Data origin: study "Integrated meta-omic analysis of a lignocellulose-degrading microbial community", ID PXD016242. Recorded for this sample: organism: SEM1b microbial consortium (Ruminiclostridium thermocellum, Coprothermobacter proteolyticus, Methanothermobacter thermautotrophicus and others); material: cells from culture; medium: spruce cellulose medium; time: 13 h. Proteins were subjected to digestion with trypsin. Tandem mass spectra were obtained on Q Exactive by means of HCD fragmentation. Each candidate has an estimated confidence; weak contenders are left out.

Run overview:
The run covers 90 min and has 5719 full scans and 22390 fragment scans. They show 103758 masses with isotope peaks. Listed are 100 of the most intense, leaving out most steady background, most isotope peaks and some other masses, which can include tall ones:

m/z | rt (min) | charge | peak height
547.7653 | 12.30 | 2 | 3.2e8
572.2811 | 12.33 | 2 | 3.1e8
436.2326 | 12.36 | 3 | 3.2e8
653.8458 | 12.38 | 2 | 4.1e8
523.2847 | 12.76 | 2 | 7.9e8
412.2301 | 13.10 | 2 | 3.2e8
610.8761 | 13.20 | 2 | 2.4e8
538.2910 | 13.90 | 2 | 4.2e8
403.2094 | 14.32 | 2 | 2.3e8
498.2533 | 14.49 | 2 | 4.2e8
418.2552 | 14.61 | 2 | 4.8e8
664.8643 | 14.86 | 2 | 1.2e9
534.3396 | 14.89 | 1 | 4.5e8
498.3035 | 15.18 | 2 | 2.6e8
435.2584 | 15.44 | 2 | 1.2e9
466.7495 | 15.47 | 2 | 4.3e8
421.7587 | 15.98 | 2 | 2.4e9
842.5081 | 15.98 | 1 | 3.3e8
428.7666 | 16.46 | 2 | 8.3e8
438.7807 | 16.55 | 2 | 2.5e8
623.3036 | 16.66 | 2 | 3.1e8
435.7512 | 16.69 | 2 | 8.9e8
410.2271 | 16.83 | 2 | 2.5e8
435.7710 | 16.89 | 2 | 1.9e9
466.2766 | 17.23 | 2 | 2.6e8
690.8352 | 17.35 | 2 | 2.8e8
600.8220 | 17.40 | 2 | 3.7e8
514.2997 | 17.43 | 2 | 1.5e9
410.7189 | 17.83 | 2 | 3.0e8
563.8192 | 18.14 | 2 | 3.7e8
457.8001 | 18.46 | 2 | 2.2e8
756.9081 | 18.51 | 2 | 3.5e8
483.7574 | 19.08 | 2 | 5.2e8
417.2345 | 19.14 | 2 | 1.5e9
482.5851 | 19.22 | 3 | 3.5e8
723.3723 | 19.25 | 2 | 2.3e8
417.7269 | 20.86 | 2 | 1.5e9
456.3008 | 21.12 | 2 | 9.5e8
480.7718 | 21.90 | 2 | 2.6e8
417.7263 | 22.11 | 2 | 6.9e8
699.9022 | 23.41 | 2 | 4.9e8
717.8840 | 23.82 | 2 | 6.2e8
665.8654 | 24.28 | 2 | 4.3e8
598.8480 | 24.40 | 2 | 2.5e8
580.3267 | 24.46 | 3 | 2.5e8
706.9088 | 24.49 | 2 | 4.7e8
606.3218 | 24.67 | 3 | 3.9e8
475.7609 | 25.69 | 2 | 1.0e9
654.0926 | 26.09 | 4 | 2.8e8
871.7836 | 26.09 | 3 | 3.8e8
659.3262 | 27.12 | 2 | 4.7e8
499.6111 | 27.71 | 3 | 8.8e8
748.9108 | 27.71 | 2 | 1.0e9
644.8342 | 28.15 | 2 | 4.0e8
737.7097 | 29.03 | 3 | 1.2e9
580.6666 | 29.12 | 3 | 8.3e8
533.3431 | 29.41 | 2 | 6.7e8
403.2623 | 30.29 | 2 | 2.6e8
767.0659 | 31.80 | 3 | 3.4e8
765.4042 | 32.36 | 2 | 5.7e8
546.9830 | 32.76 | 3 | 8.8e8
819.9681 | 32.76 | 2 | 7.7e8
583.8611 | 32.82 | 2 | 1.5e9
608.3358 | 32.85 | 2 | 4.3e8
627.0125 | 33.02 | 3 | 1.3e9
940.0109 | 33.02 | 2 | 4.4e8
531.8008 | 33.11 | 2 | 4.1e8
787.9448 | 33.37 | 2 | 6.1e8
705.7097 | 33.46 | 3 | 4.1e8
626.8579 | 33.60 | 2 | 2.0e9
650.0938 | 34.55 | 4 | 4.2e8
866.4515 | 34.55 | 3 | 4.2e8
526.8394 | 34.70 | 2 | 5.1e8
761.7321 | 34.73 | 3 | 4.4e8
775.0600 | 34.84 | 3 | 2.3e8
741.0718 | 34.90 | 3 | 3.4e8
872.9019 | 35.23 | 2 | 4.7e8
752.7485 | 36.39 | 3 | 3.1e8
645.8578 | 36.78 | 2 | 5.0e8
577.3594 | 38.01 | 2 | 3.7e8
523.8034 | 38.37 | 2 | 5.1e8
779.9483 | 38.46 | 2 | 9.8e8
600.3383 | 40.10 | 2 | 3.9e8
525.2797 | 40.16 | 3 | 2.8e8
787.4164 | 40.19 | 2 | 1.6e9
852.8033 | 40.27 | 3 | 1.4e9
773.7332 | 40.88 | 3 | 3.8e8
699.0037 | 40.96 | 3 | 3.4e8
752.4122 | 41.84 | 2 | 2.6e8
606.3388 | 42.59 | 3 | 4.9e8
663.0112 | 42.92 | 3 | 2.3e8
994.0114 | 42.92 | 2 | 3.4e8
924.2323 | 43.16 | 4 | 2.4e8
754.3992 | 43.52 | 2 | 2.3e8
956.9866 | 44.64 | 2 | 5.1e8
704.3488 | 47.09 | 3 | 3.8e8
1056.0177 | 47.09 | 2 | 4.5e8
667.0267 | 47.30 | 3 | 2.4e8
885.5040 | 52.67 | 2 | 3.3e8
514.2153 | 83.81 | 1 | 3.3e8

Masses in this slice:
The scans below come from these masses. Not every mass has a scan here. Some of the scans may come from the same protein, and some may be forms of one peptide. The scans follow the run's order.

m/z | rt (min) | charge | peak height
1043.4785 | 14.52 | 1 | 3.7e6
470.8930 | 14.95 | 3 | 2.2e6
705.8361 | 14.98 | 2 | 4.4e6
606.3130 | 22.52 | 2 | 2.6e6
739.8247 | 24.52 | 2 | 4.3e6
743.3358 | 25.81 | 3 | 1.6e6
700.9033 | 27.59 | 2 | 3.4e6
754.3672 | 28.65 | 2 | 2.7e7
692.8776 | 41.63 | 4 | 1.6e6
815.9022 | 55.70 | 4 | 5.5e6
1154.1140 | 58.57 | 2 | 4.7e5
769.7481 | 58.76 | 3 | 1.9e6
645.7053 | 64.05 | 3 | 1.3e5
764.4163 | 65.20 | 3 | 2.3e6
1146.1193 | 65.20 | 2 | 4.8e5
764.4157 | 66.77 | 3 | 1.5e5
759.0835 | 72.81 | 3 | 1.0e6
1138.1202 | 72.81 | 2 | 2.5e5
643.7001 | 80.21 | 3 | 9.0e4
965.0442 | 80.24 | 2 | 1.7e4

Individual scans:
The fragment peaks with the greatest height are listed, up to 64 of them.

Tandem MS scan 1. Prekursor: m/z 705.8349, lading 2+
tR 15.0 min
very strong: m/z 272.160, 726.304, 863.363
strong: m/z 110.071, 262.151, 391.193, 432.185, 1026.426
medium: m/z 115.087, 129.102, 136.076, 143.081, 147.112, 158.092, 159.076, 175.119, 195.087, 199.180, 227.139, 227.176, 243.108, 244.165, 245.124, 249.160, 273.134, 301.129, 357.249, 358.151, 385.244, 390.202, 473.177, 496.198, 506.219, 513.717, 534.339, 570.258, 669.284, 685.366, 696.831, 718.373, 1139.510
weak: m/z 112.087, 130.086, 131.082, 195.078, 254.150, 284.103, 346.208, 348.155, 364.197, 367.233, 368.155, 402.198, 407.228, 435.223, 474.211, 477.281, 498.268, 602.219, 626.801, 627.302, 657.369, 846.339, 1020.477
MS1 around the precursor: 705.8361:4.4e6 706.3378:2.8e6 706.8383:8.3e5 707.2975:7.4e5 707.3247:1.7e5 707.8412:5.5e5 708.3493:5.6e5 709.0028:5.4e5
Leading candidate: TGLLYHGYDESR (99%)
Protein: Putative d-4,5-unsaturated alpha-glucuronyl hydrolase (Cst_c09480, L7VN94, Thermoclostridium stercorarium)
Assigned peaks: 175.119 [y1] | 262.151 [y2] | 391.193 [y3] | 506.219 [y4] | 669.284 [y5] | 726.304 [y6] | 863.363 [y7] | 432.185 [y7^2] | 1026.426 [y8] | 513.717 [y8^2] | 1139.510 [y9] | 570.258 [y9^2] | 626.801 [y10^2] | 159.076 [b2] | 272.160 [b3] | 385.244 [b4] | 685.366 [b6] | 1020.477 [b9] | 158.092 [y1-NH3] | 245.124 [y2-NH3] | 846.339 [y7-NH3] | 254.150 [b3-H2O] | 367.233 [b4-H2O] | 131.082 [a2] | 244.165 [a3] | 357.249 [a4] | 657.369 [a6] | 696.831 [p-H2O^2] | 195.087 [int(HG)] | 199.180 [int(LL-CO)] | 227.176 [int(LL)] | 273.134 [int(YH-CO)] | 301.129 [int(YH)] | 358.151 [int(YHG)] | 473.177 [int(HGYD)] | 110.071 [H immonium] | 112.087 [R-NH3 immonium] | 136.076 [Y immonium] | 627.302 [y10^2 13C]

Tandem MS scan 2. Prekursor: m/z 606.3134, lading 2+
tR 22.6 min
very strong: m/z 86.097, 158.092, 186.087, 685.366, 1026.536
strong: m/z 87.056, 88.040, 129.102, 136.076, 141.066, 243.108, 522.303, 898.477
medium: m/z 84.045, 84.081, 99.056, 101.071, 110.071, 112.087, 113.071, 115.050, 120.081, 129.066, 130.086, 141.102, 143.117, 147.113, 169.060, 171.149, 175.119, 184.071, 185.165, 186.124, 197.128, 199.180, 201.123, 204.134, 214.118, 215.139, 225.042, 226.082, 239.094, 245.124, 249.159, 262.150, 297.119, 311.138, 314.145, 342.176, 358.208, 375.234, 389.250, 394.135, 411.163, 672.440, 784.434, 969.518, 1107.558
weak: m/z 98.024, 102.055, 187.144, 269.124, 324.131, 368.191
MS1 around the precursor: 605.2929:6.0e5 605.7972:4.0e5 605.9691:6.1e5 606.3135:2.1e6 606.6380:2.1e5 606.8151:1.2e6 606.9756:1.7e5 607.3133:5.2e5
Leading candidate: NAGANVYFLSR (99%)
Protein: Pseudaminic acid biosynthesis-associated protein PseG (Cthe_2222, A3DHJ5, Acetivibrio thermocellus)
Assigned peaks: 175.119 [y1] | 262.150 [y2] | 375.234 [y3] | 522.303 [y4] | 685.366 [y5] | 784.434 [y6] | 898.477 [y7] | 969.518 [y8] | 1026.536 [y9] | 186.087 [b2] | 243.108 [b3] | 314.145 [b4] | 245.124 [y2-NH3] | 358.208 [y3-NH3] | 169.060 [b2-NH3] | 226.082 [b3-NH3] | 297.119 [b4-NH3] | 411.163 [b5-NH3] | 87.056 [a1] | 158.092 [a2] | 101.071 [int(AG-CO)] | 129.066 [int(AG)] | 186.124 [int(NV-CO)] | 201.123 [int(LS)] | 214.118 [int(NV)] | 311.138 [int(YF)] | 342.176 [int(GANV)] | 86.097 [L/I immonium] | 112.087 [R-NH3 immonium] | 120.081 [F immonium] | 136.076 [Y immonium]

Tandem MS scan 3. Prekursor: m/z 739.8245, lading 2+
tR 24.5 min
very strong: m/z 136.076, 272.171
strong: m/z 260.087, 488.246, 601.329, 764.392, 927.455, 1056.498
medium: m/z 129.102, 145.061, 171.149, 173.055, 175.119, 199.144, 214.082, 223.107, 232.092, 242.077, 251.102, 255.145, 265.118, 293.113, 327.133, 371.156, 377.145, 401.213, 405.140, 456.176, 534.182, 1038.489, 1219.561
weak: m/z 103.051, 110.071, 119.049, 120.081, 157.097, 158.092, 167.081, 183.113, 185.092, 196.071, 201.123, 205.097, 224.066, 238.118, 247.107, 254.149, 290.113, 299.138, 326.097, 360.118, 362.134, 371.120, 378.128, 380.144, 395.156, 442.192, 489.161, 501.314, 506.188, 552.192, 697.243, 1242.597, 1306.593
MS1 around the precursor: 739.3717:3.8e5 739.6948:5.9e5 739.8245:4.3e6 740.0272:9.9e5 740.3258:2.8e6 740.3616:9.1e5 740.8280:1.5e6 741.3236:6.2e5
Leading candidate: DGSYEYYISEPR (99%)
Protein: Putative d-4,5-unsaturated alpha-glucuronyl hydrolase (Cst_c09480, L7VN94, Thermoclostridium stercorarium)
Assigned peaks: 175.119 [y1] | 272.171 [y2] | 401.213 [y3] | 488.246 [y4] | 601.329 [y5] | 764.392 [y6] | 927.455 [y7] | 1056.498 [y8] | 1219.561 [y9] | 1306.593 [y10] | 173.055 [b2] | 260.087 [b3] | 552.192 [b5] | 158.092 [y1-NH3] | 255.145 [y2-NH3] | 1038.489 [y8-H2O] | 242.077 [b3-H2O] | 405.140 [b4-H2O] | 534.182 [b5-H2O] | 697.243 [b6-H2O] | 145.061 [a2] | 232.092 [a3] | 183.113 [int(IS-H2O)] | 201.123 [int(IS)] | 223.107 [int(SY-CO)] | 251.102 [int(SY)] | 265.118 [int(YE-CO)] | 293.113 [int(YE)] | 299.138 [int(YY-CO)] | 327.133 [int(YY)] | 362.134 [int(SYE-H2O)] | 380.144 [int(SYE)] | 456.176 [int(YEY)] | 136.076 [Y immonium]

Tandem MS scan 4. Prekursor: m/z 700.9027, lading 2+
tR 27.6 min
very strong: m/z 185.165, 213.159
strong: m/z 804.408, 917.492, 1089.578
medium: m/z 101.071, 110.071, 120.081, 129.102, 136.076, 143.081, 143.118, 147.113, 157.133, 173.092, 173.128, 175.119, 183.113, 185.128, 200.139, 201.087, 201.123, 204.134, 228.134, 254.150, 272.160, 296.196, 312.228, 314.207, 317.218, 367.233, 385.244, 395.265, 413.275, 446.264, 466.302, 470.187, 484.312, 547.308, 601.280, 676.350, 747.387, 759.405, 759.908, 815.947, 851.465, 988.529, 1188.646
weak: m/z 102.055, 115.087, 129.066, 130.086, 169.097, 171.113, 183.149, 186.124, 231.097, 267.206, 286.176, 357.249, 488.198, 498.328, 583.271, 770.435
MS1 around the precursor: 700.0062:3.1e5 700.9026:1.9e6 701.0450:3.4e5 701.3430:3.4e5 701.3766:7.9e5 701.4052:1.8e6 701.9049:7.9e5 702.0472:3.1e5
Leading candidate: VLVTAIGAETELGK (99%)
Protein: P-type Ca(2+) transporter (pacL1, B5Y5X5, Coprothermobacter proteolyticus)
Assigned peaks: 147.113 [y1] | 204.134 [y2] | 317.218 [y3] | 446.264 [y4] | 547.308 [y5] | 676.350 [y6] | 747.387 [y7] | 804.408 [y8] | 917.492 [y9] | 988.529 [y10] | 1089.578 [y11] | 1188.646 [y12] | 213.159 [b2] | 312.228 [b3] | 413.275 [b4] | 484.312 [b5] | 129.102 [y1-H2O] | 130.086 [y1-NH3] | 186.124 [y2-H2O] | 395.265 [b4-H2O] | 466.302 [b5-H2O] | 185.165 [a2] | 101.071 [int(GA-CO)] | 129.066 [int(GA)] | 143.118 [int(IG-CO)] | 157.133 [int(AI-CO)] | 171.113 [int(IG)] | 173.092 [int(TA)] | 173.128 [int(VT-CO)] | 183.113 [int(VT-H2O)] | 185.128 [int(AI)] | 201.087 [int(AE)] | 201.123 [int(VT)] | 231.097 [int(ET)] | 254.150 [int(VTA-H2O)] | 272.160 [int(VTA)] | 286.176 [int(TAI)] | 296.196 [int(LVT-H2O)] | 314.207 [int(LVT)] | 385.244 [int(LVTA)] | 102.055 [E immonium]

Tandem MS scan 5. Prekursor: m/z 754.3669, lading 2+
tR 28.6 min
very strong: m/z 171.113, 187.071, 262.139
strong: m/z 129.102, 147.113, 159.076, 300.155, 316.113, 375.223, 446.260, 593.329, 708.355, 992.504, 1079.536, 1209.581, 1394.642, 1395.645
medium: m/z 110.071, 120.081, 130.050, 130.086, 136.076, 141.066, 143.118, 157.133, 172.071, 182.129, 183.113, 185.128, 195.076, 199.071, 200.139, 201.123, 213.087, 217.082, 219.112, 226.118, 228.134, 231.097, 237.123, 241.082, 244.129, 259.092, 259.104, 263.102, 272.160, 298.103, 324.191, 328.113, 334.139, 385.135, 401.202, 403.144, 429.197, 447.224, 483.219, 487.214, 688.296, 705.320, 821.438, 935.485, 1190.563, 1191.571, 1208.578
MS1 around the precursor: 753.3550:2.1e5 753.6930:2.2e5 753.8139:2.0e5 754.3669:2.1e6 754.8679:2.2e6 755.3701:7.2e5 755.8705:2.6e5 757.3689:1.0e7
Leading candidate: IGEESGNLDFALDK (99%)
Protein: Type II secretion system F domain-containing protein (Cthe_1105, A3DEF8, Acetivibrio thermocellus)
Assigned peaks: 147.113 [y1] | 262.139 [y2] | 375.223 [y3] | 446.260 [y4] | 593.329 [y5] | 708.355 [y6] | 821.438 [y7] | 935.485 [y8] | 992.504 [y9] | 1079.536 [y10] | 1208.578 [y11] | 1394.642 [y13] | 171.113 [b2] | 300.155 [b3] | 429.197 [b4] | 129.102 [y1-H2O] | 130.086 [y1-NH3] | 244.129 [y2-H2O] | 1190.563 [y11-H2O] | 143.118 [a2] | 272.160 [a3] | 401.202 [a4] | 157.133 [int(AL-CO)] | 159.076 [int(GE-CO)] | 172.071 [int(GN)] | 185.128 [int(AL)] | 187.071 [int(GE)] | 199.071 [int(ES-H2O)] | 200.139 [int(NL-CO)] | 217.082 [int(ES)] | 219.112 [int(FA)] | 228.134 [int(NL)] | 231.097 [int(EE-CO)] | 241.082 [int(EE-H2O)] | 259.092 [int(EE)] | 259.104 [int(SGN)] | 263.102 [int(DF)] | 298.103 [int(GEE-H2O)] | 316.113 [int(GEE)] | 334.139 [int(DFA)] | 403.144 [int(GEES)] | 447.224 [int(LDFA)] | 120.081 [F immonium] | 1191.571 [y11-H2O 13C] | 1209.581 [y11 13C] | 1395.645 [y13 13C]

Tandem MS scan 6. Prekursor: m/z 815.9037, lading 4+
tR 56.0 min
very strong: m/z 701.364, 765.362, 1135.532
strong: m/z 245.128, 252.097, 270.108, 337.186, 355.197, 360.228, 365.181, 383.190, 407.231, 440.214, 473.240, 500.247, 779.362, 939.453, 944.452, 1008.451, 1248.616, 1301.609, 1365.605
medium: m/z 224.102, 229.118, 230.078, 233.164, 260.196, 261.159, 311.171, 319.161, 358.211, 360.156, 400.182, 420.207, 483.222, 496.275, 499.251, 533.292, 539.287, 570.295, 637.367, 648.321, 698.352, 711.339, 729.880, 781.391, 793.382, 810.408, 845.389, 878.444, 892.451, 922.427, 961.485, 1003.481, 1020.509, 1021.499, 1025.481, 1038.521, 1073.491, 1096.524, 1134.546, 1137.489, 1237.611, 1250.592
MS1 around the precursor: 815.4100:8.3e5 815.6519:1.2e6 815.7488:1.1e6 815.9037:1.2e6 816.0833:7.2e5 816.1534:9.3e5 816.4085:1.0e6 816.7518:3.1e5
Leading candidate: no reliable match

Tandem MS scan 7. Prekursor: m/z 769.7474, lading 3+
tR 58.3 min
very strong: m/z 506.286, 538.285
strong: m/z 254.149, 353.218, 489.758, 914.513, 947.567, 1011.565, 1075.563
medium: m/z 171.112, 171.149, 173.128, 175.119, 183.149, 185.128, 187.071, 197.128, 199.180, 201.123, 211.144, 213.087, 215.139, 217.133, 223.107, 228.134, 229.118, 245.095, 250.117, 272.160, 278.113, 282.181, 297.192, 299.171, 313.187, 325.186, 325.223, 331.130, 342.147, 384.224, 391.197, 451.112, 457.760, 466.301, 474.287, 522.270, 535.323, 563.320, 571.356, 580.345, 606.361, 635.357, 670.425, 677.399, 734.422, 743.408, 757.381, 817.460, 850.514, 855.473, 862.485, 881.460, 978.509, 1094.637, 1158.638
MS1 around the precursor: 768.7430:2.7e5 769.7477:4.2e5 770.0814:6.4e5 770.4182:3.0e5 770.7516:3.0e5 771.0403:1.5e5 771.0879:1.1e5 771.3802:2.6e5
Leading candidate: GLTAPLAALNYFPPM(ox)VISM(ox)IR (90%)
Protein: Type II secretion system F domain-containing protein (Cthe_1105, A3DEF8, Acetivibrio thermocellus)
Assigned peaks: 175.119 [y1] | 522.270 [y4] | 635.357 [y5] | 734.422 [y6] | 881.460 [y7] | 978.509 [y8] | 489.758 [y8^2] | 1075.563 [y9] | 538.285 [y9^2] | 171.112 [b2] | 272.160 [b3] | 571.356 [y5-CH4SO] | 670.425 [y6-CH4SO] | 817.460 [y7-CH4SO] | 914.513 [y8-CH4SO] | 457.760 [y8-CH4SO^2] | 1011.565 [y9-CH4SO] | 506.286 [y9-CH4SO^2] | 1158.638 [y10-CH4SO] | 254.149 [b3-H2O] | 325.186 [b4-H2O] | 535.323 [b6-H2O] | 606.361 [b7-H2O] | 677.399 [b8-H2O] | 282.181 [int(APL)] | 299.171 [int(ALN)] | 342.147 [int(PPM(ox))] | 353.218 [int(APLA)] | 391.197 [int(LNY)] | 466.301 [int(PLAAL)] | 580.345 [int(PLAALN)]

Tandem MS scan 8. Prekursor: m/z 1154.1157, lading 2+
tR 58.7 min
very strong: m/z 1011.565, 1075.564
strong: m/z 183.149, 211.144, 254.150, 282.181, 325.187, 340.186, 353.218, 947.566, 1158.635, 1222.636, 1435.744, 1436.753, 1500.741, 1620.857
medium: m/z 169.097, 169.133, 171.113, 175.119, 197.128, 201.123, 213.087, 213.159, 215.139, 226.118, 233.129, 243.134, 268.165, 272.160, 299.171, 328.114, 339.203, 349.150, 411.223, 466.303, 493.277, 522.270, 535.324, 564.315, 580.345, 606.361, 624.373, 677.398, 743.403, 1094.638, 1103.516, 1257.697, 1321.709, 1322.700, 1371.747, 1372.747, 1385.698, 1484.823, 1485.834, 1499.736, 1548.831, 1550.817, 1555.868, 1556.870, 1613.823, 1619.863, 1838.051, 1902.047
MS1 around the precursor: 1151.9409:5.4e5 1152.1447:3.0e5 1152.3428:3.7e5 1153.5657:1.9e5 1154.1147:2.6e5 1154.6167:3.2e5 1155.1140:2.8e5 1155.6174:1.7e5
Same neutral mass as scan 7, at another charge and at about the same time. Shared peaks include that scan's b2, b3, y1, y4 and y9.
Leading candidate: GLTAPLAALNYFPPM(ox)VISM(ox)IR (90%)
Protein: Type II secretion system F domain-containing protein (Cthe_1105, A3DEF8, Acetivibrio thermocellus)
Assigned peaks: 175.119 [y1] | 522.270 [y4] | 1075.564 [y9] | 1222.636 [y10] | 1385.698 [y11] | 1499.736 [y12] | 171.113 [b2] | 272.160 [b3] | 624.373 [b7] | 1011.565 [y9-CH4SO] | 1158.635 [y10-CH4SO] | 1435.744 [y12-CH4SO] | 1548.831 [y13-CH4SO] | 1619.863 [y14-CH4SO] | 254.150 [b3-H2O] | 325.187 [b4-H2O] | 535.324 [b6-H2O] | 606.361 [b7-H2O] | 677.398 [b8-H2O] | 282.181 [int(APL)] | 299.171 [int(ALN)] | 353.218 [int(APLA)] | 466.303 [int(PLAAL)] | 580.345 [int(PLAALN)] | 1436.753 [y12-CH4SO 13C] | 1500.741 [y12 13C] | 1620.857 [y14-CH4SO 13C]

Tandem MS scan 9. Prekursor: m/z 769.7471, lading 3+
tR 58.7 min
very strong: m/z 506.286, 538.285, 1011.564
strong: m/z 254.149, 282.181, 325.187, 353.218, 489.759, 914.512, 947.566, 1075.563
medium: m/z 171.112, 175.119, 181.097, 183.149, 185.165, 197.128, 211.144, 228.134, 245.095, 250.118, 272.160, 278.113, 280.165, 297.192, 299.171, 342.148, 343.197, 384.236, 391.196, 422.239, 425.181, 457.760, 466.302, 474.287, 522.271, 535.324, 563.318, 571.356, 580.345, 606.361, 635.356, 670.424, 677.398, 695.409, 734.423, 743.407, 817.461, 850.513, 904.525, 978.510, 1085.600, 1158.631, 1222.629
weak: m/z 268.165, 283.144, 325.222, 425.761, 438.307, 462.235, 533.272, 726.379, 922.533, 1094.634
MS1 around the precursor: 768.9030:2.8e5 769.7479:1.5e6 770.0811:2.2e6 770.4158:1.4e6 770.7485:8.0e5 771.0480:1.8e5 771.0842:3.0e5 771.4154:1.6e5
Same precursor as scan 7 and at about the same time. Recurring here: scan 7's y1, y4, y5, y6, y8, y8^2, y9 and y9^2.
Leading candidate: GLTAPLAALNYFPPM(ox)VISM(ox)IR (99%)
Protein: Type II secretion system F domain-containing protein (Cthe_1105, A3DEF8, Acetivibrio thermocellus)
Assigned peaks: 175.119 [y1] | 522.271 [y4] | 635.356 [y5] | 734.423 [y6] | 978.510 [y8] | 489.759 [y8^2] | 1075.563 [y9] | 538.285 [y9^2] | 1222.629 [y10] | 171.112 [b2] | 272.160 [b3] | 343.197 [b4] | 695.409 [b8] | 922.533 [b10] | 1085.600 [b11] | 571.356 [y5-CH4SO] | 670.424 [y6-CH4SO] | 817.461 [y7-CH4SO] | 914.512 [y8-CH4SO] | 457.760 [y8-CH4SO^2] | 1011.564 [y9-CH4SO] | 506.286 [y9-CH4SO^2] | 1158.631 [y10-CH4SO] | 254.149 [b3-H2O] | 325.187 [b4-H2O] | 422.239 [b5-H2O] | 535.324 [b6-H2O] | 606.361 [b7-H2O] | 677.398 [b8-H2O] | 904.525 [b10-H2O] | 183.149 [int(PL-CO)] | 211.144 [int(PL)] | 228.134 [int(LN)] | 245.095 [int(PM(ox))] | 250.118 [int(NY-CO)] | 278.113 [int(NY)] | 282.181 [int(APL)] | 299.171 [int(ALN)] | 342.148 [int(PPM(ox))] | 353.218 [int(APLA)] | 391.196 [int(LNY)] | 425.181 [int(NYF)] | 462.235 [int(ALNY)] | 466.302 [int(PLAAL)] | 580.345 [int(PLAALN)]

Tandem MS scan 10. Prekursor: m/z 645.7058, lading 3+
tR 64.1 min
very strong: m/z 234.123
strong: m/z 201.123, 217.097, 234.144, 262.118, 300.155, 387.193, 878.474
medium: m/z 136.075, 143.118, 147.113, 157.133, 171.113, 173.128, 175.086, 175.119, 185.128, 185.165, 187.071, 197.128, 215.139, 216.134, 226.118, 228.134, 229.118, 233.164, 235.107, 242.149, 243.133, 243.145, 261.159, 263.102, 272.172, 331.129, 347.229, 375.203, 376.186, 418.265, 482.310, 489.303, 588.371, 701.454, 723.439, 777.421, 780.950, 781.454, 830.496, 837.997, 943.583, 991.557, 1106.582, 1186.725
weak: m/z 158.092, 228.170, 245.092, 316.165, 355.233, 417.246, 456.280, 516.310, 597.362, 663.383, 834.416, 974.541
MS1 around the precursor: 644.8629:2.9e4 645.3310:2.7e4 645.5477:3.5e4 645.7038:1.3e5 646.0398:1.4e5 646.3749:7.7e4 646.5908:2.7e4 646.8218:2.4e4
Leading candidate: NFIDFLNKLELVAAISK (99%)
Protein: Peptidase M23 (Cthe_1858, A3DGK0, Acetivibrio thermocellus)
Assigned peaks: 147.113 [y1] | 234.144 [y2] | 347.229 [y3] | 418.265 [y4] | 489.303 [y5] | 588.371 [y6] | 701.454 [y7] | 830.496 [y8] | 943.583 [y9] | 723.439 [y13^2] | 780.950 [y14^2] | 262.118 [b2] | 375.203 [b3] | 216.134 [y2-H2O] | 201.123 [y4-NH3^2] | 245.092 [b2-NH3] | 234.123 [a2] | 242.149 [int(VAA)] | 355.233 [int(LVAA)] | 376.186 [int(FID)] | 781.454 [y14^2 13C]

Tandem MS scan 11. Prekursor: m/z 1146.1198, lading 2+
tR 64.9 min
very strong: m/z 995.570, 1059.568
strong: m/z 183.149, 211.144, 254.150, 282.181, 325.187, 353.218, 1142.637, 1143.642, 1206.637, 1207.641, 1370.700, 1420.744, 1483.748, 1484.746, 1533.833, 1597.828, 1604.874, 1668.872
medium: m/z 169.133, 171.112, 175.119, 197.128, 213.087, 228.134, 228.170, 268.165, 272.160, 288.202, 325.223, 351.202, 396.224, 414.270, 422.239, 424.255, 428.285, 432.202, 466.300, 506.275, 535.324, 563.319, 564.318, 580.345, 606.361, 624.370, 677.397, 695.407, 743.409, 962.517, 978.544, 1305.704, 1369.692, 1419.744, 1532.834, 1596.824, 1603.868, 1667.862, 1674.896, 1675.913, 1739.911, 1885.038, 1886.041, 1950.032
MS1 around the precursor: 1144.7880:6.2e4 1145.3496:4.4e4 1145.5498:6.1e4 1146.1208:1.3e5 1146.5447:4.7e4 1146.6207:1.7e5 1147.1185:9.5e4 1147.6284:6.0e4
Relative to scan 8, this peptide measures about 15.99 Da lighter. Recurring here: that scan's b2, b3, b7 and y1. Moved by the same mass: that scan's y4 to 506.275, y9 to 1059.568, y10 to 1206.637, y11 to 1369.692, y12 to 1483.748.
Leading candidate: GLTAPLAALNYFPPM(ox)VISMIR (95%)
Protein: Type II secretion system F domain-containing protein (Cthe_1105, A3DEF8, Acetivibrio thermocellus)
Assigned peaks: 175.119 [y1] | 288.202 [y2] | 506.275 [y4] | 962.517 [y8] | 1059.568 [y9] | 1206.637 [y10] | 1369.692 [y11] | 1483.748 [y12] | 1596.824 [y13] | 1667.862 [y14] | 171.112 [b2] | 272.160 [b3] | 624.370 [b7] | 695.407 [b8] | 995.570 [y9-CH4SO] | 1142.637 [y10-CH4SO] | 1305.704 [y11-CH4SO] | 1419.744 [y12-CH4SO] | 1532.834 [y13-CH4SO] | 1603.868 [y14-CH4SO] | 1674.896 [y15-CH4SO] | 1885.038 [y17-CH4SO] | 254.150 [b3-H2O] | 325.187 [b4-H2O] | 422.239 [b5-H2O] | 535.324 [b6-H2O] | 606.361 [b7-H2O] | 677.397 [b8-H2O] | 282.181 [int(APL)] | 353.218 [int(APLA)] | 466.300 [int(PLAAL)] | 580.345 [int(PLAALN)] | 1143.642 [y10-CH4SO 13C] | 1207.641 [y10 13C] | 1484.746 [y12 13C] | 1597.828 [y13 13C] | 1668.872 [y14 13C] | 1675.913 [y15-CH4SO 13C] | 1886.041 [y17-CH4SO 13C]

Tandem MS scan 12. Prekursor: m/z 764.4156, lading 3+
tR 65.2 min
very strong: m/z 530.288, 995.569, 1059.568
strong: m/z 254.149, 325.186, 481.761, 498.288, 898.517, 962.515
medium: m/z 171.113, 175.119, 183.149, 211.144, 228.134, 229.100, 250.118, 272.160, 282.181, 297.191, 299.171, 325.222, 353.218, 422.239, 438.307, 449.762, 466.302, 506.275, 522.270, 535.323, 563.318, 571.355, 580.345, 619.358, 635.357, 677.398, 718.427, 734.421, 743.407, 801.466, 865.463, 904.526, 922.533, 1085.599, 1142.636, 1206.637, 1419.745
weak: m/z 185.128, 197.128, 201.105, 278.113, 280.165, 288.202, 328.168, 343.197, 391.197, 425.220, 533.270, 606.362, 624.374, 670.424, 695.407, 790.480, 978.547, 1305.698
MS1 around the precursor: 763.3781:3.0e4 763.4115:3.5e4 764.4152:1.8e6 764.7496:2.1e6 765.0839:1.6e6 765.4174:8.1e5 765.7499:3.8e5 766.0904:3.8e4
Same neutral mass as scan 11, in a different charge state and at about the same time. The peaks in common include scan 11's b7, b8, y1, y2, y4, y8, y9 and y10.
Leading candidate: GLTAPLAALNYFPPM(ox)VISMIR (60%) / GLTAPLAALNYFPPMVISM(ox)IR (40%)
Too few site-determining ions to place the modification firmly.
Protein: Type II secretion system F domain-containing protein (Cthe_1105, A3DEF8, Acetivibrio thermocellus)
Assigned peaks, taking the likeliest candidate: 175.119 [y1] | 288.202 [y2] | 506.275 [y4] | 619.358 [y5] | 718.427 [y6] | 865.463 [y7] | 962.515 [y8] | 481.761 [y8^2] | 1059.568 [y9] | 530.288 [y9^2] | 1206.637 [y10] | 171.113 [b2] | 272.160 [b3] | 343.197 [b4] | 624.374 [b7] | 695.407 [b8] | 922.533 [b10] | 1085.599 [b11] | 801.466 [y7-CH4SO] | 898.517 [y8-CH4SO] | 449.762 [y8-CH4SO^2] | 995.569 [y9-CH4SO] | 498.288 [y9-CH4SO^2] | 1142.636 [y10-CH4SO] | 1305.698 [y11-CH4SO] | 1419.745 [y12-CH4SO] | 254.149 [b3-H2O] | 325.186 [b4-H2O] | 422.239 [b5-H2O] | 535.323 [b6-H2O] | 606.362 [b7-H2O] | 677.398 [b8-H2O] | 790.480 [b9-H2O] | 904.526 [b10-H2O] | 183.149 [int(PL-CO)] | 185.128 [int(LA)] | 211.144 [int(PL)] | 228.134 [int(LN)] | 250.118 [int(NY-CO)] | 278.113 [int(NY)] | 282.181 [int(APL)] | 299.171 [int(ALN)] | 353.218 [int(APLA)] | 391.197 [int(LNY)] | 466.302 [int(PLAAL)] | 580.345 [int(PLAALN)]

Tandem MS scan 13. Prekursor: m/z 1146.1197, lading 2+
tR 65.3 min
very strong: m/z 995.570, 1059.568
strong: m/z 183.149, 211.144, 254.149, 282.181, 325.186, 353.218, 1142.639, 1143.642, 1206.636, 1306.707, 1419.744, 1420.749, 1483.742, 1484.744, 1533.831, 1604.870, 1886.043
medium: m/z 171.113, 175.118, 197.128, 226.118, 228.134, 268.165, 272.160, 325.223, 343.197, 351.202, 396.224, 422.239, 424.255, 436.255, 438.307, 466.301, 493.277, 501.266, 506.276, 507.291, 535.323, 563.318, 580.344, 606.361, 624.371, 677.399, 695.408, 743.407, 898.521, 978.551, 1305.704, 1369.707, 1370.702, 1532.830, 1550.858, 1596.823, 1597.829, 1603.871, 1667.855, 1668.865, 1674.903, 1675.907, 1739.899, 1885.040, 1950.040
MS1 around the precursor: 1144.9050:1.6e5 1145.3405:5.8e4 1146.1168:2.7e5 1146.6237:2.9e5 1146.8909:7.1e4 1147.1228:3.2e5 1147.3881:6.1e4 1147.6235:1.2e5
The same precursor as scan 11 and at about the same time. Recurring here: that scan's y1, y4, y9, y10, y11, y12, y13 and y14.
Leading candidate: GLTAPLAALNYFPPM(ox)VISMIR (95%)
Protein: Type II secretion system F domain-containing protein (Cthe_1105, A3DEF8, Acetivibrio thermocellus)
Assigned peaks: 175.118 [y1] | 506.276 [y4] | 1059.568 [y9] | 1206.636 [y10] | 1369.707 [y11] | 1483.742 [y12] | 1596.823 [y13] | 1667.855 [y14] | 171.113 [b2] | 272.160 [b3] | 343.197 [b4] | 624.371 [b7] | 695.408 [b8] | 898.521 [y8-CH4SO] | 995.570 [y9-CH4SO] | 1142.639 [y10-CH4SO] | 1305.704 [y11-CH4SO] | 1419.744 [y12-CH4SO] | 1532.830 [y13-CH4SO] | 1603.871 [y14-CH4SO] | 1674.903 [y15-CH4SO] | 1885.040 [y17-CH4SO] | 254.149 [b3-H2O] | 325.186 [b4-H2O] | 422.239 [b5-H2O] | 535.323 [b6-H2O] | 606.361 [b7-H2O] | 677.399 [b8-H2O] | 282.181 [int(APL)] | 353.218 [int(APLA)] | 466.301 [int(PLAAL)] | 580.344 [int(PLAALN)] | 1143.642 [y10-CH4SO 13C] | 1306.707 [y11-CH4SO 13C] | 1370.702 [y11 13C] | 1420.749 [y12-CH4SO 13C] | 1484.744 [y12 13C] | 1533.831 [y13-CH4SO 13C] | 1597.829 [y13 13C] | 1604.870 [y14-CH4SO 13C]

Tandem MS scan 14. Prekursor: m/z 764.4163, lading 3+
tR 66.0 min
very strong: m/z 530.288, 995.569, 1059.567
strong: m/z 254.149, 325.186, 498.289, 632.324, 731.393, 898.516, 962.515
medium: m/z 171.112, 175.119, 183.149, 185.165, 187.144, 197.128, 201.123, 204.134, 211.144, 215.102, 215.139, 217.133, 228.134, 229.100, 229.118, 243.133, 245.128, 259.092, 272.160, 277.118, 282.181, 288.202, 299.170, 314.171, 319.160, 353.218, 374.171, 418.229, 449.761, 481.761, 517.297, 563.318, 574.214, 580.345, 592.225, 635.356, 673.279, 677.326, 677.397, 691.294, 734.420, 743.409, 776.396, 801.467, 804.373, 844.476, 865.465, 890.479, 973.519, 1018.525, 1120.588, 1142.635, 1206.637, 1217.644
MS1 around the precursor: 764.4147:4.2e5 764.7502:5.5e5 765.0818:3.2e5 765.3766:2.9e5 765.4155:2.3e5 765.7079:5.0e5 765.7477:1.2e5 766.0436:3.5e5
Same neutral mass as scan 11, in a different charge state. A modification may sit on another residue here, which would move the fragments between the two sites. The peaks in common include that scan's b2, b3, y1, y2, y8, y9 and y10.
Leading candidate: GLTAPLAALNYFPPMVISM(ox)IR (99%)
Protein: Type II secretion system F domain-containing protein (Cthe_1105, A3DEF8, Acetivibrio thermocellus)
Assigned peaks: 175.119 [y1] | 288.202 [y2] | 635.356 [y5] | 734.420 [y6] | 865.465 [y7] | 962.515 [y8] | 481.761 [y8^2] | 1059.567 [y9] | 530.288 [y9^2] | 1206.637 [y10] | 171.112 [b2] | 272.160 [b3] | 801.467 [y7-CH4SO] | 898.516 [y8-CH4SO] | 449.761 [y8-CH4SO^2] | 995.569 [y9-CH4SO] | 498.289 [y9-CH4SO^2] | 1142.635 [y10-CH4SO] | 254.149 [b3-H2O] | 325.186 [b4-H2O] | 677.397 [b8-H2O] | 282.181 [int(APL)] | 299.170 [int(ALN)] | 353.218 [int(APLA)] | 580.345 [int(PLAALN)]

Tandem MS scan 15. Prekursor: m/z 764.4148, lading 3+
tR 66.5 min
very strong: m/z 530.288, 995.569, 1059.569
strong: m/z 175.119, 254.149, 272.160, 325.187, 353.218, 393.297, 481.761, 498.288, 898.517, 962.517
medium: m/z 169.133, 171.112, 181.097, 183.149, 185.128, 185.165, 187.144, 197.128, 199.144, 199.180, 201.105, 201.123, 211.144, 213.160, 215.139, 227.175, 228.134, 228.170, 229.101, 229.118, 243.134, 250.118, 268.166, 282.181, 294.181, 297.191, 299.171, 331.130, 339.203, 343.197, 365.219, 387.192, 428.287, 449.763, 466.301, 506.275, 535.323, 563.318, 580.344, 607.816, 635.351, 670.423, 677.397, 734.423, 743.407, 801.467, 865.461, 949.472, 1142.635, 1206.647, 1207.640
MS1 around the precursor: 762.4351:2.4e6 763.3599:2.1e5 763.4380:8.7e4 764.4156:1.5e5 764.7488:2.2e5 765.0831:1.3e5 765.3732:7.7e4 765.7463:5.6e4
Same neutral mass as scan 13, in a different charge state. A modification may sit on another residue here, which would move the fragments between the two sites. Recurring here: that scan's b2, b3, b4, y1 and y9.
Leading candidate: GLTAPLAALNYFPPMVISM(ox)IR (85%) / GLTAPLAALNYFPPM(ox)VISMIR (15%)
Too few site-determining ions to place the modification firmly.
Protein: Type II secretion system F domain-containing protein (Cthe_1105, A3DEF8, Acetivibrio thermocellus)
Assigned peaks, taking the likeliest candidate: 175.119 [y1] | 635.351 [y5] | 734.423 [y6] | 865.461 [y7] | 962.517 [y8] | 481.761 [y8^2] | 1059.569 [y9] | 530.288 [y9^2] | 171.112 [b2] | 272.160 [b3] | 343.197 [b4] | 670.423 [y6-CH4SO] | 801.467 [y7-CH4SO] | 898.517 [y8-CH4SO] | 449.763 [y8-CH4SO^2] | 995.569 [y9-CH4SO] | 498.288 [y9-CH4SO^2] | 1142.635 [y10-CH4SO] | 254.149 [b3-H2O] | 325.187 [b4-H2O] | 535.323 [b6-H2O] | 677.397 [b8-H2O] | 282.181 [int(APL)] | 299.171 [int(ALN)] | 353.218 [int(APLA)] | 466.301 [int(PLAAL)] | 580.344 [int(PLAALN)]

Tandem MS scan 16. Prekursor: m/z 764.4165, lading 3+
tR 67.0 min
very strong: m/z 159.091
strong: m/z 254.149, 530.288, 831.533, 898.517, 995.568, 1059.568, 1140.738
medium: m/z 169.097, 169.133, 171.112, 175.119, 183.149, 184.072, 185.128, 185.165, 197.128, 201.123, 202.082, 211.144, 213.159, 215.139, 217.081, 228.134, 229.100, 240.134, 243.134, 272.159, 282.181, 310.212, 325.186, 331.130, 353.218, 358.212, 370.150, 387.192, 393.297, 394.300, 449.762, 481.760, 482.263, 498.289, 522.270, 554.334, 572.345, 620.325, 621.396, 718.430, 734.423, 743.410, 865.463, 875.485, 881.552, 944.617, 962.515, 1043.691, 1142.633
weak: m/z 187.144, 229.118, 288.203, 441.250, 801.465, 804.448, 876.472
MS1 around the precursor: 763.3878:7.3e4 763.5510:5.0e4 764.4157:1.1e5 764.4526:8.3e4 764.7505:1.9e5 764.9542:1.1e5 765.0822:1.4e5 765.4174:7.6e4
Same precursor as scan 14. Recurring here: scan 14's y1, y2, y6, y7, y8, y8^2, y9 and y9^2.
Leading candidate: GLTAPLAALNYFPPMVISM(ox)IR (90%)
Protein: Type II secretion system F domain-containing protein (Cthe_1105, A3DEF8, Acetivibrio thermocellus)
Assigned peaks: 175.119 [y1] | 288.203 [y2] | 522.270 [y4] | 734.423 [y6] | 865.463 [y7] | 962.515 [y8] | 481.760 [y8^2] | 1059.568 [y9] | 530.288 [y9^2] | 171.112 [b2] | 272.159 [b3] | 801.465 [y7-CH4SO] | 898.517 [y8-CH4SO] | 449.762 [y8-CH4SO^2] | 995.568 [y9-CH4SO] | 498.289 [y9-CH4SO^2] | 1142.633 [y10-CH4SO] | 254.149 [b3-H2O] | 325.186 [b4-H2O] | 282.181 [int(APL)] | 353.218 [int(APLA)] | 441.250 [int(PMVI)] | 482.263 [y8^2 13C]

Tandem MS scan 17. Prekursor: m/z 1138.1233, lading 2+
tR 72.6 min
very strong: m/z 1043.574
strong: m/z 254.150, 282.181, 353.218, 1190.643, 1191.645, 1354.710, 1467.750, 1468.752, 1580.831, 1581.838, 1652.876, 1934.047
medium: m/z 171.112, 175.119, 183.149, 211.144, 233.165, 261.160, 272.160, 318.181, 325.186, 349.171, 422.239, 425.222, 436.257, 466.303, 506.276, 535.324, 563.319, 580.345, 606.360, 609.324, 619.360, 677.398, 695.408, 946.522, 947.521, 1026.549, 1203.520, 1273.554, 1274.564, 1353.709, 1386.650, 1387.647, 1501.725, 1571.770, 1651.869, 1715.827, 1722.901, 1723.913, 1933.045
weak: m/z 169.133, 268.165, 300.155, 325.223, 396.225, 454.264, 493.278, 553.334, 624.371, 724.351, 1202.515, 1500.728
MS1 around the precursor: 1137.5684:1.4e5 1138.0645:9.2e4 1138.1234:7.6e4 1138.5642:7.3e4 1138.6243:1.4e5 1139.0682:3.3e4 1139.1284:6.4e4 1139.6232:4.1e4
Against scan 15, the neutral mass is about 15.99 Da lighter. Shared peaks include that scan's b2, b3 and y1. Moved by the same mass: scan 15's y5 to 619.360, y8 to 946.522, y9 to 1043.574.
Leading candidate: GLTAPLAALNYFPPMVISMIR (99%)
Protein: Type II secretion system F domain-containing protein (Cthe_1105, A3DEF8, Acetivibrio thermocellus)
Assigned peaks: 175.119 [y1] | 506.276 [y4] | 619.360 [y5] | 946.522 [y8] | 1043.574 [y9] | 1190.643 [y10] | 1353.709 [y11] | 1467.750 [y12] | 1580.831 [y13] | 1651.869 [y14] | 1722.901 [y15] | 1933.045 [y17] | 171.112 [b2] | 272.160 [b3] | 553.334 [b6] | 624.371 [b7] | 695.408 [b8] | 1026.549 [y9-NH3] | 254.150 [b3-H2O] | 325.186 [b4-H2O] | 422.239 [b5-H2O] | 535.324 [b6-H2O] | 606.360 [b7-H2O] | 677.398 [b8-H2O] | 183.149 [int(PL-CO)] | 211.144 [int(PL)] | 282.181 [int(APL)] | 353.218 [int(APLA)] | 425.222 [int(PPMV)] | 466.303 [int(PLAAL)] | 580.345 [int(PLAALN)] | 1191.645 [y10 13C] | 1354.710 [y11 13C] | 1468.752 [y12 13C] | 1581.838 [y13 13C] | 1652.876 [y14 13C] | 1723.913 [y15 13C]

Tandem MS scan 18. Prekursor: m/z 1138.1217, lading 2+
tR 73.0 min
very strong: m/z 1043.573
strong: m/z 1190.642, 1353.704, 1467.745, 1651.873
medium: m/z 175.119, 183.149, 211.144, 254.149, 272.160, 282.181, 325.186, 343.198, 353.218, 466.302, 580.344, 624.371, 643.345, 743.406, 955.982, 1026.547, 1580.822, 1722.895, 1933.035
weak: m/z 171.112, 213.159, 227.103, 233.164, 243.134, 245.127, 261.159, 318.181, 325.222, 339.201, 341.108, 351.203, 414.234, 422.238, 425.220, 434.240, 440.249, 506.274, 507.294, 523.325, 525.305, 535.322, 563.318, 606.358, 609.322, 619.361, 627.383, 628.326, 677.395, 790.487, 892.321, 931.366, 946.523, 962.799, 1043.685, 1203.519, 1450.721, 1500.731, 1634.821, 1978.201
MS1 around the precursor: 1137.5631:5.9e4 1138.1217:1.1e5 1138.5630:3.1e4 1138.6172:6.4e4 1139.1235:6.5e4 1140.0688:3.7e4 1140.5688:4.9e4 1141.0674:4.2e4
Same precursor as scan 17 and at about the same time. Shared peaks include scan 17's y9, y10, y11, y12, y13, y14, y15 and y17.
Leading candidate: GLTAPLAALNYFPPMVISMIR (99%)
Protein: Type II secretion system F domain-containing protein (Cthe_1105, A3DEF8, Acetivibrio thermocellus)
Assigned peaks: 175.119 [y1] | 506.274 [y4] | 619.361 [y5] | 946.523 [y8] | 1043.573 [y9] | 1190.642 [y10] | 1353.704 [y11] | 1467.745 [y12] | 1580.822 [y13] | 1651.873 [y14] | 1722.895 [y15] | 1933.035 [y17] | 171.112 [b2] | 272.160 [b3] | 343.198 [b4] | 440.249 [b5] | 624.371 [b7] | 1026.547 [y9-NH3] | 1450.721 [y12-NH3] | 254.149 [b3-H2O] | 325.186 [b4-H2O] | 422.238 [b5-H2O] | 535.322 [b6-H2O] | 606.358 [b7-H2O] | 677.395 [b8-H2O] | 790.487 [b9-H2O] | 183.149 [int(PL-CO)] | 211.144 [int(PL)] | 213.159 [int(VI)] | 245.127 [int(FP)] | 282.181 [int(APL)] | 353.218 [int(APLA)] | 425.220 [int(PPMV)] | 466.302 [int(PLAAL)] | 580.344 [int(PLAALN)]

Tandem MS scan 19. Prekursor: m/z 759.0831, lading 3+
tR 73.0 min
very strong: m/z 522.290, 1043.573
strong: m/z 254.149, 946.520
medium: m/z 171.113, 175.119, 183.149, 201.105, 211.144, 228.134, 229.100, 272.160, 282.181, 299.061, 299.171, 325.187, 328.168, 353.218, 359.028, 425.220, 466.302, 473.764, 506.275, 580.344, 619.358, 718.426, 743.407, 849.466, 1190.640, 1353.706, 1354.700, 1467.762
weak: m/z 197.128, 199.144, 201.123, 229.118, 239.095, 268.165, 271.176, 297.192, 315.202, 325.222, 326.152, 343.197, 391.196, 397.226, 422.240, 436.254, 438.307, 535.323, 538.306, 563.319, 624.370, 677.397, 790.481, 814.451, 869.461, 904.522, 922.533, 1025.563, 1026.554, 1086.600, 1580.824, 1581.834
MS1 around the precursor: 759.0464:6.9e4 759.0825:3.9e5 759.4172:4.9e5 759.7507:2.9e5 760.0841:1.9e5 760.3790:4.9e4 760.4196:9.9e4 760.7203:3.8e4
Same neutral mass as scan 18, in a different charge state and at about the same time. The peaks in common include scan 18's y1, y4, y5, y8, y9, y10, y11 and y13.
Leading candidate: GLTAPLAALNYFPPMVISMIR (99%)
Protein: Type II secretion system F domain-containing protein (Cthe_1105, A3DEF8, Acetivibrio thermocellus)
Assigned peaks: 175.119 [y1] | 506.275 [y4] | 619.358 [y5] | 718.426 [y6] | 849.466 [y7] | 946.520 [y8] | 473.764 [y8^2] | 1043.573 [y9] | 522.290 [y9^2] | 1190.640 [y10] | 1353.706 [y11] | 1580.824 [y13] | 171.113 [b2] | 272.160 [b3] | 343.197 [b4] | 624.370 [b7] | 922.533 [b10] | 271.176 [y2-NH3] | 1025.563 [y9-H2O] | 1026.554 [y9-NH3] | 254.149 [b3-H2O] | 325.187 [b4-H2O] | 422.240 [b5-H2O] | 535.323 [b6-H2O] | 677.397 [b8-H2O] | 790.481 [b9-H2O] | 904.522 [b10-H2O] | 315.202 [a4] | 183.149 [int(PL-CO)] | 201.105 [int(PM-CO)] | 201.123 [int(IS)] | 211.144 [int(PL)] | 228.134 [int(LN)] | 229.100 [int(PM)] | 282.181 [int(APL)] | 299.171 [int(ALN)] | 326.152 [int(PPM)] | 328.168 [int(PMV)] | 353.218 [int(APLA)] | 391.196 [int(LNY)] | 425.220 [int(PPMV)] | 466.302 [int(PLAAL)] | 538.306 [int(PPMVI)] | 580.344 [int(PLAALN)] | 1354.700 [y11 13C] | 1581.834 [y13 13C]

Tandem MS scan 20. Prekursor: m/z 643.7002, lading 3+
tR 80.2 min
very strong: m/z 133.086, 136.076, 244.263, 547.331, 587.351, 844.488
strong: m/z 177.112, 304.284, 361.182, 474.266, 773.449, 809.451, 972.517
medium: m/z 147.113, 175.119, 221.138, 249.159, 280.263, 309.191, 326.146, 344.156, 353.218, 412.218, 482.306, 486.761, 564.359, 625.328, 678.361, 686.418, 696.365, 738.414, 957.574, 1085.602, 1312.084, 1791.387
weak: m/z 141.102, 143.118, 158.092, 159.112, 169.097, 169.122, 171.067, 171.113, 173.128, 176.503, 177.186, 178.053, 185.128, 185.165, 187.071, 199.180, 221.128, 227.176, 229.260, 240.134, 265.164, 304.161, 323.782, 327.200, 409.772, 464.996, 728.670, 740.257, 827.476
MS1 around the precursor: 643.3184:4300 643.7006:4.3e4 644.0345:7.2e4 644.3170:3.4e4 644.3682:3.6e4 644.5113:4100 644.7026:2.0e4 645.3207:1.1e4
Leading candidate: GPTGVAAAALYIASVLLGER (99%)
Protein: Transcription initiation factor IIB (tfb, A0A7J4MX64, Methanothermobacter thermautotrophicus)
Assigned peaks: 175.119 [y1] | 304.161 [y2] | 361.182 [y3] | 474.266 [y4] | 587.351 [y5] | 686.418 [y6] | 773.449 [y7] | 844.488 [y8] | 957.574 [y9] | 412.218 [b5] | 625.328 [b8] | 696.365 [b9] | 809.451 [b10] | 972.517 [b11] | 1085.602 [b12] | 158.092 [y1-NH3] | 344.156 [y3-NH3] | 678.361 [b9-H2O] | 143.118 [int(VA-CO)] | 171.113 [int(VA)] | 185.128 [int(AL)] | 187.071 [int(GE)] | 199.180 [int(LL-CO)] | 227.176 [int(LL)] | 327.200 [int(AAAL)] | 136.076 [Y immonium]

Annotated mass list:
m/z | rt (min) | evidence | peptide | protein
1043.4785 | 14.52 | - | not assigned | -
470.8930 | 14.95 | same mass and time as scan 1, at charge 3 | TGLLYHGYDESR | Putative d-4,5-unsaturated alpha-glucuronyl hydrolase (L7VN94)
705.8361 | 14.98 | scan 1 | TGLLYHGYDESR | Putative d-4,5-unsaturated alpha-glucuronyl hydrolase (L7VN94)
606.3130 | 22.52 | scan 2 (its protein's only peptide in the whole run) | NAGANVYFLSR | Pseudaminic acid biosynthesis-associated protein PseG (A3DHJ5) (rests on one peptide)
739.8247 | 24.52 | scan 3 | DGSYEYYISEPR | Putative d-4,5-unsaturated alpha-glucuronyl hydrolase (L7VN94)
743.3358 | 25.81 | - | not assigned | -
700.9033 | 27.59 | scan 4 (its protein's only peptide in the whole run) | VLVTAIGAETELGK | pacL1 (rests on one peptide)
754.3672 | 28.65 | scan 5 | IGEESGNLDFALDK | Type II secretion system F domain-containing protein (A3DEF8)
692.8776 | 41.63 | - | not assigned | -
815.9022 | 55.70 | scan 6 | not assigned | -
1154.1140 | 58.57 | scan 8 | GLTAPLAALNYFPPM(ox)VISM(ox)IR | Type II secretion system F domain-containing protein (A3DEF8)
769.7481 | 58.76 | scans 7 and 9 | GLTAPLAALNYFPPM(ox)VISM(ox)IR | Type II secretion system F domain-containing protein (A3DEF8)
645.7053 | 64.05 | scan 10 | NFIDFLNKLELVAAISK | Peptidase M23 (A3DGK0)
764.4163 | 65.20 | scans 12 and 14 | GLTAPLAALNYFPPMVISM(ox)IR | Type II secretion system F domain-containing protein (A3DEF8)
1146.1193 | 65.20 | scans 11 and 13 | GLTAPLAALNYFPPM(ox)VISMIR | Type II secretion system F domain-containing protein (A3DEF8)
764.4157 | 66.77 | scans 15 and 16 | GLTAPLAALNYFPPMVISM(ox)IR | Type II secretion system F domain-containing protein (A3DEF8)
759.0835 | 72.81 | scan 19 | GLTAPLAALNYFPPMVISMIR | Type II secretion system F domain-containing protein (A3DEF8)
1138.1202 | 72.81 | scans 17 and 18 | GLTAPLAALNYFPPMVISMIR | Type II secretion system F domain-containing protein (A3DEF8)
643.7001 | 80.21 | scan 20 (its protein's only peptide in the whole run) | GPTGVAAAALYIASVLLGER | tfb (rests on one peptide)
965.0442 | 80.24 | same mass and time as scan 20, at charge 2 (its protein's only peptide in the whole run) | GPTGVAAAALYIASVLLGER | tfb (rests on one peptide)

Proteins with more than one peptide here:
- Scans 1 and 3: 2 peptides of Putative d-4,5-unsaturated alpha-glucuronyl hydrolase (Cst_c09480, L7VN94, Thermoclostridium stercorarium). These scans cover residues 175-186 and 333-344 of its 364 residues.
- Scans 5, 7, 8, 9, 11, 12, 13, 14, 15, 16, 17, 18 and 19: 2 peptides of Type II secretion system F domain-containing protein (Cthe_1105, A3DEF8, Acetivibrio thermocellus). These scans cover residues 318-352 of its 404 residues.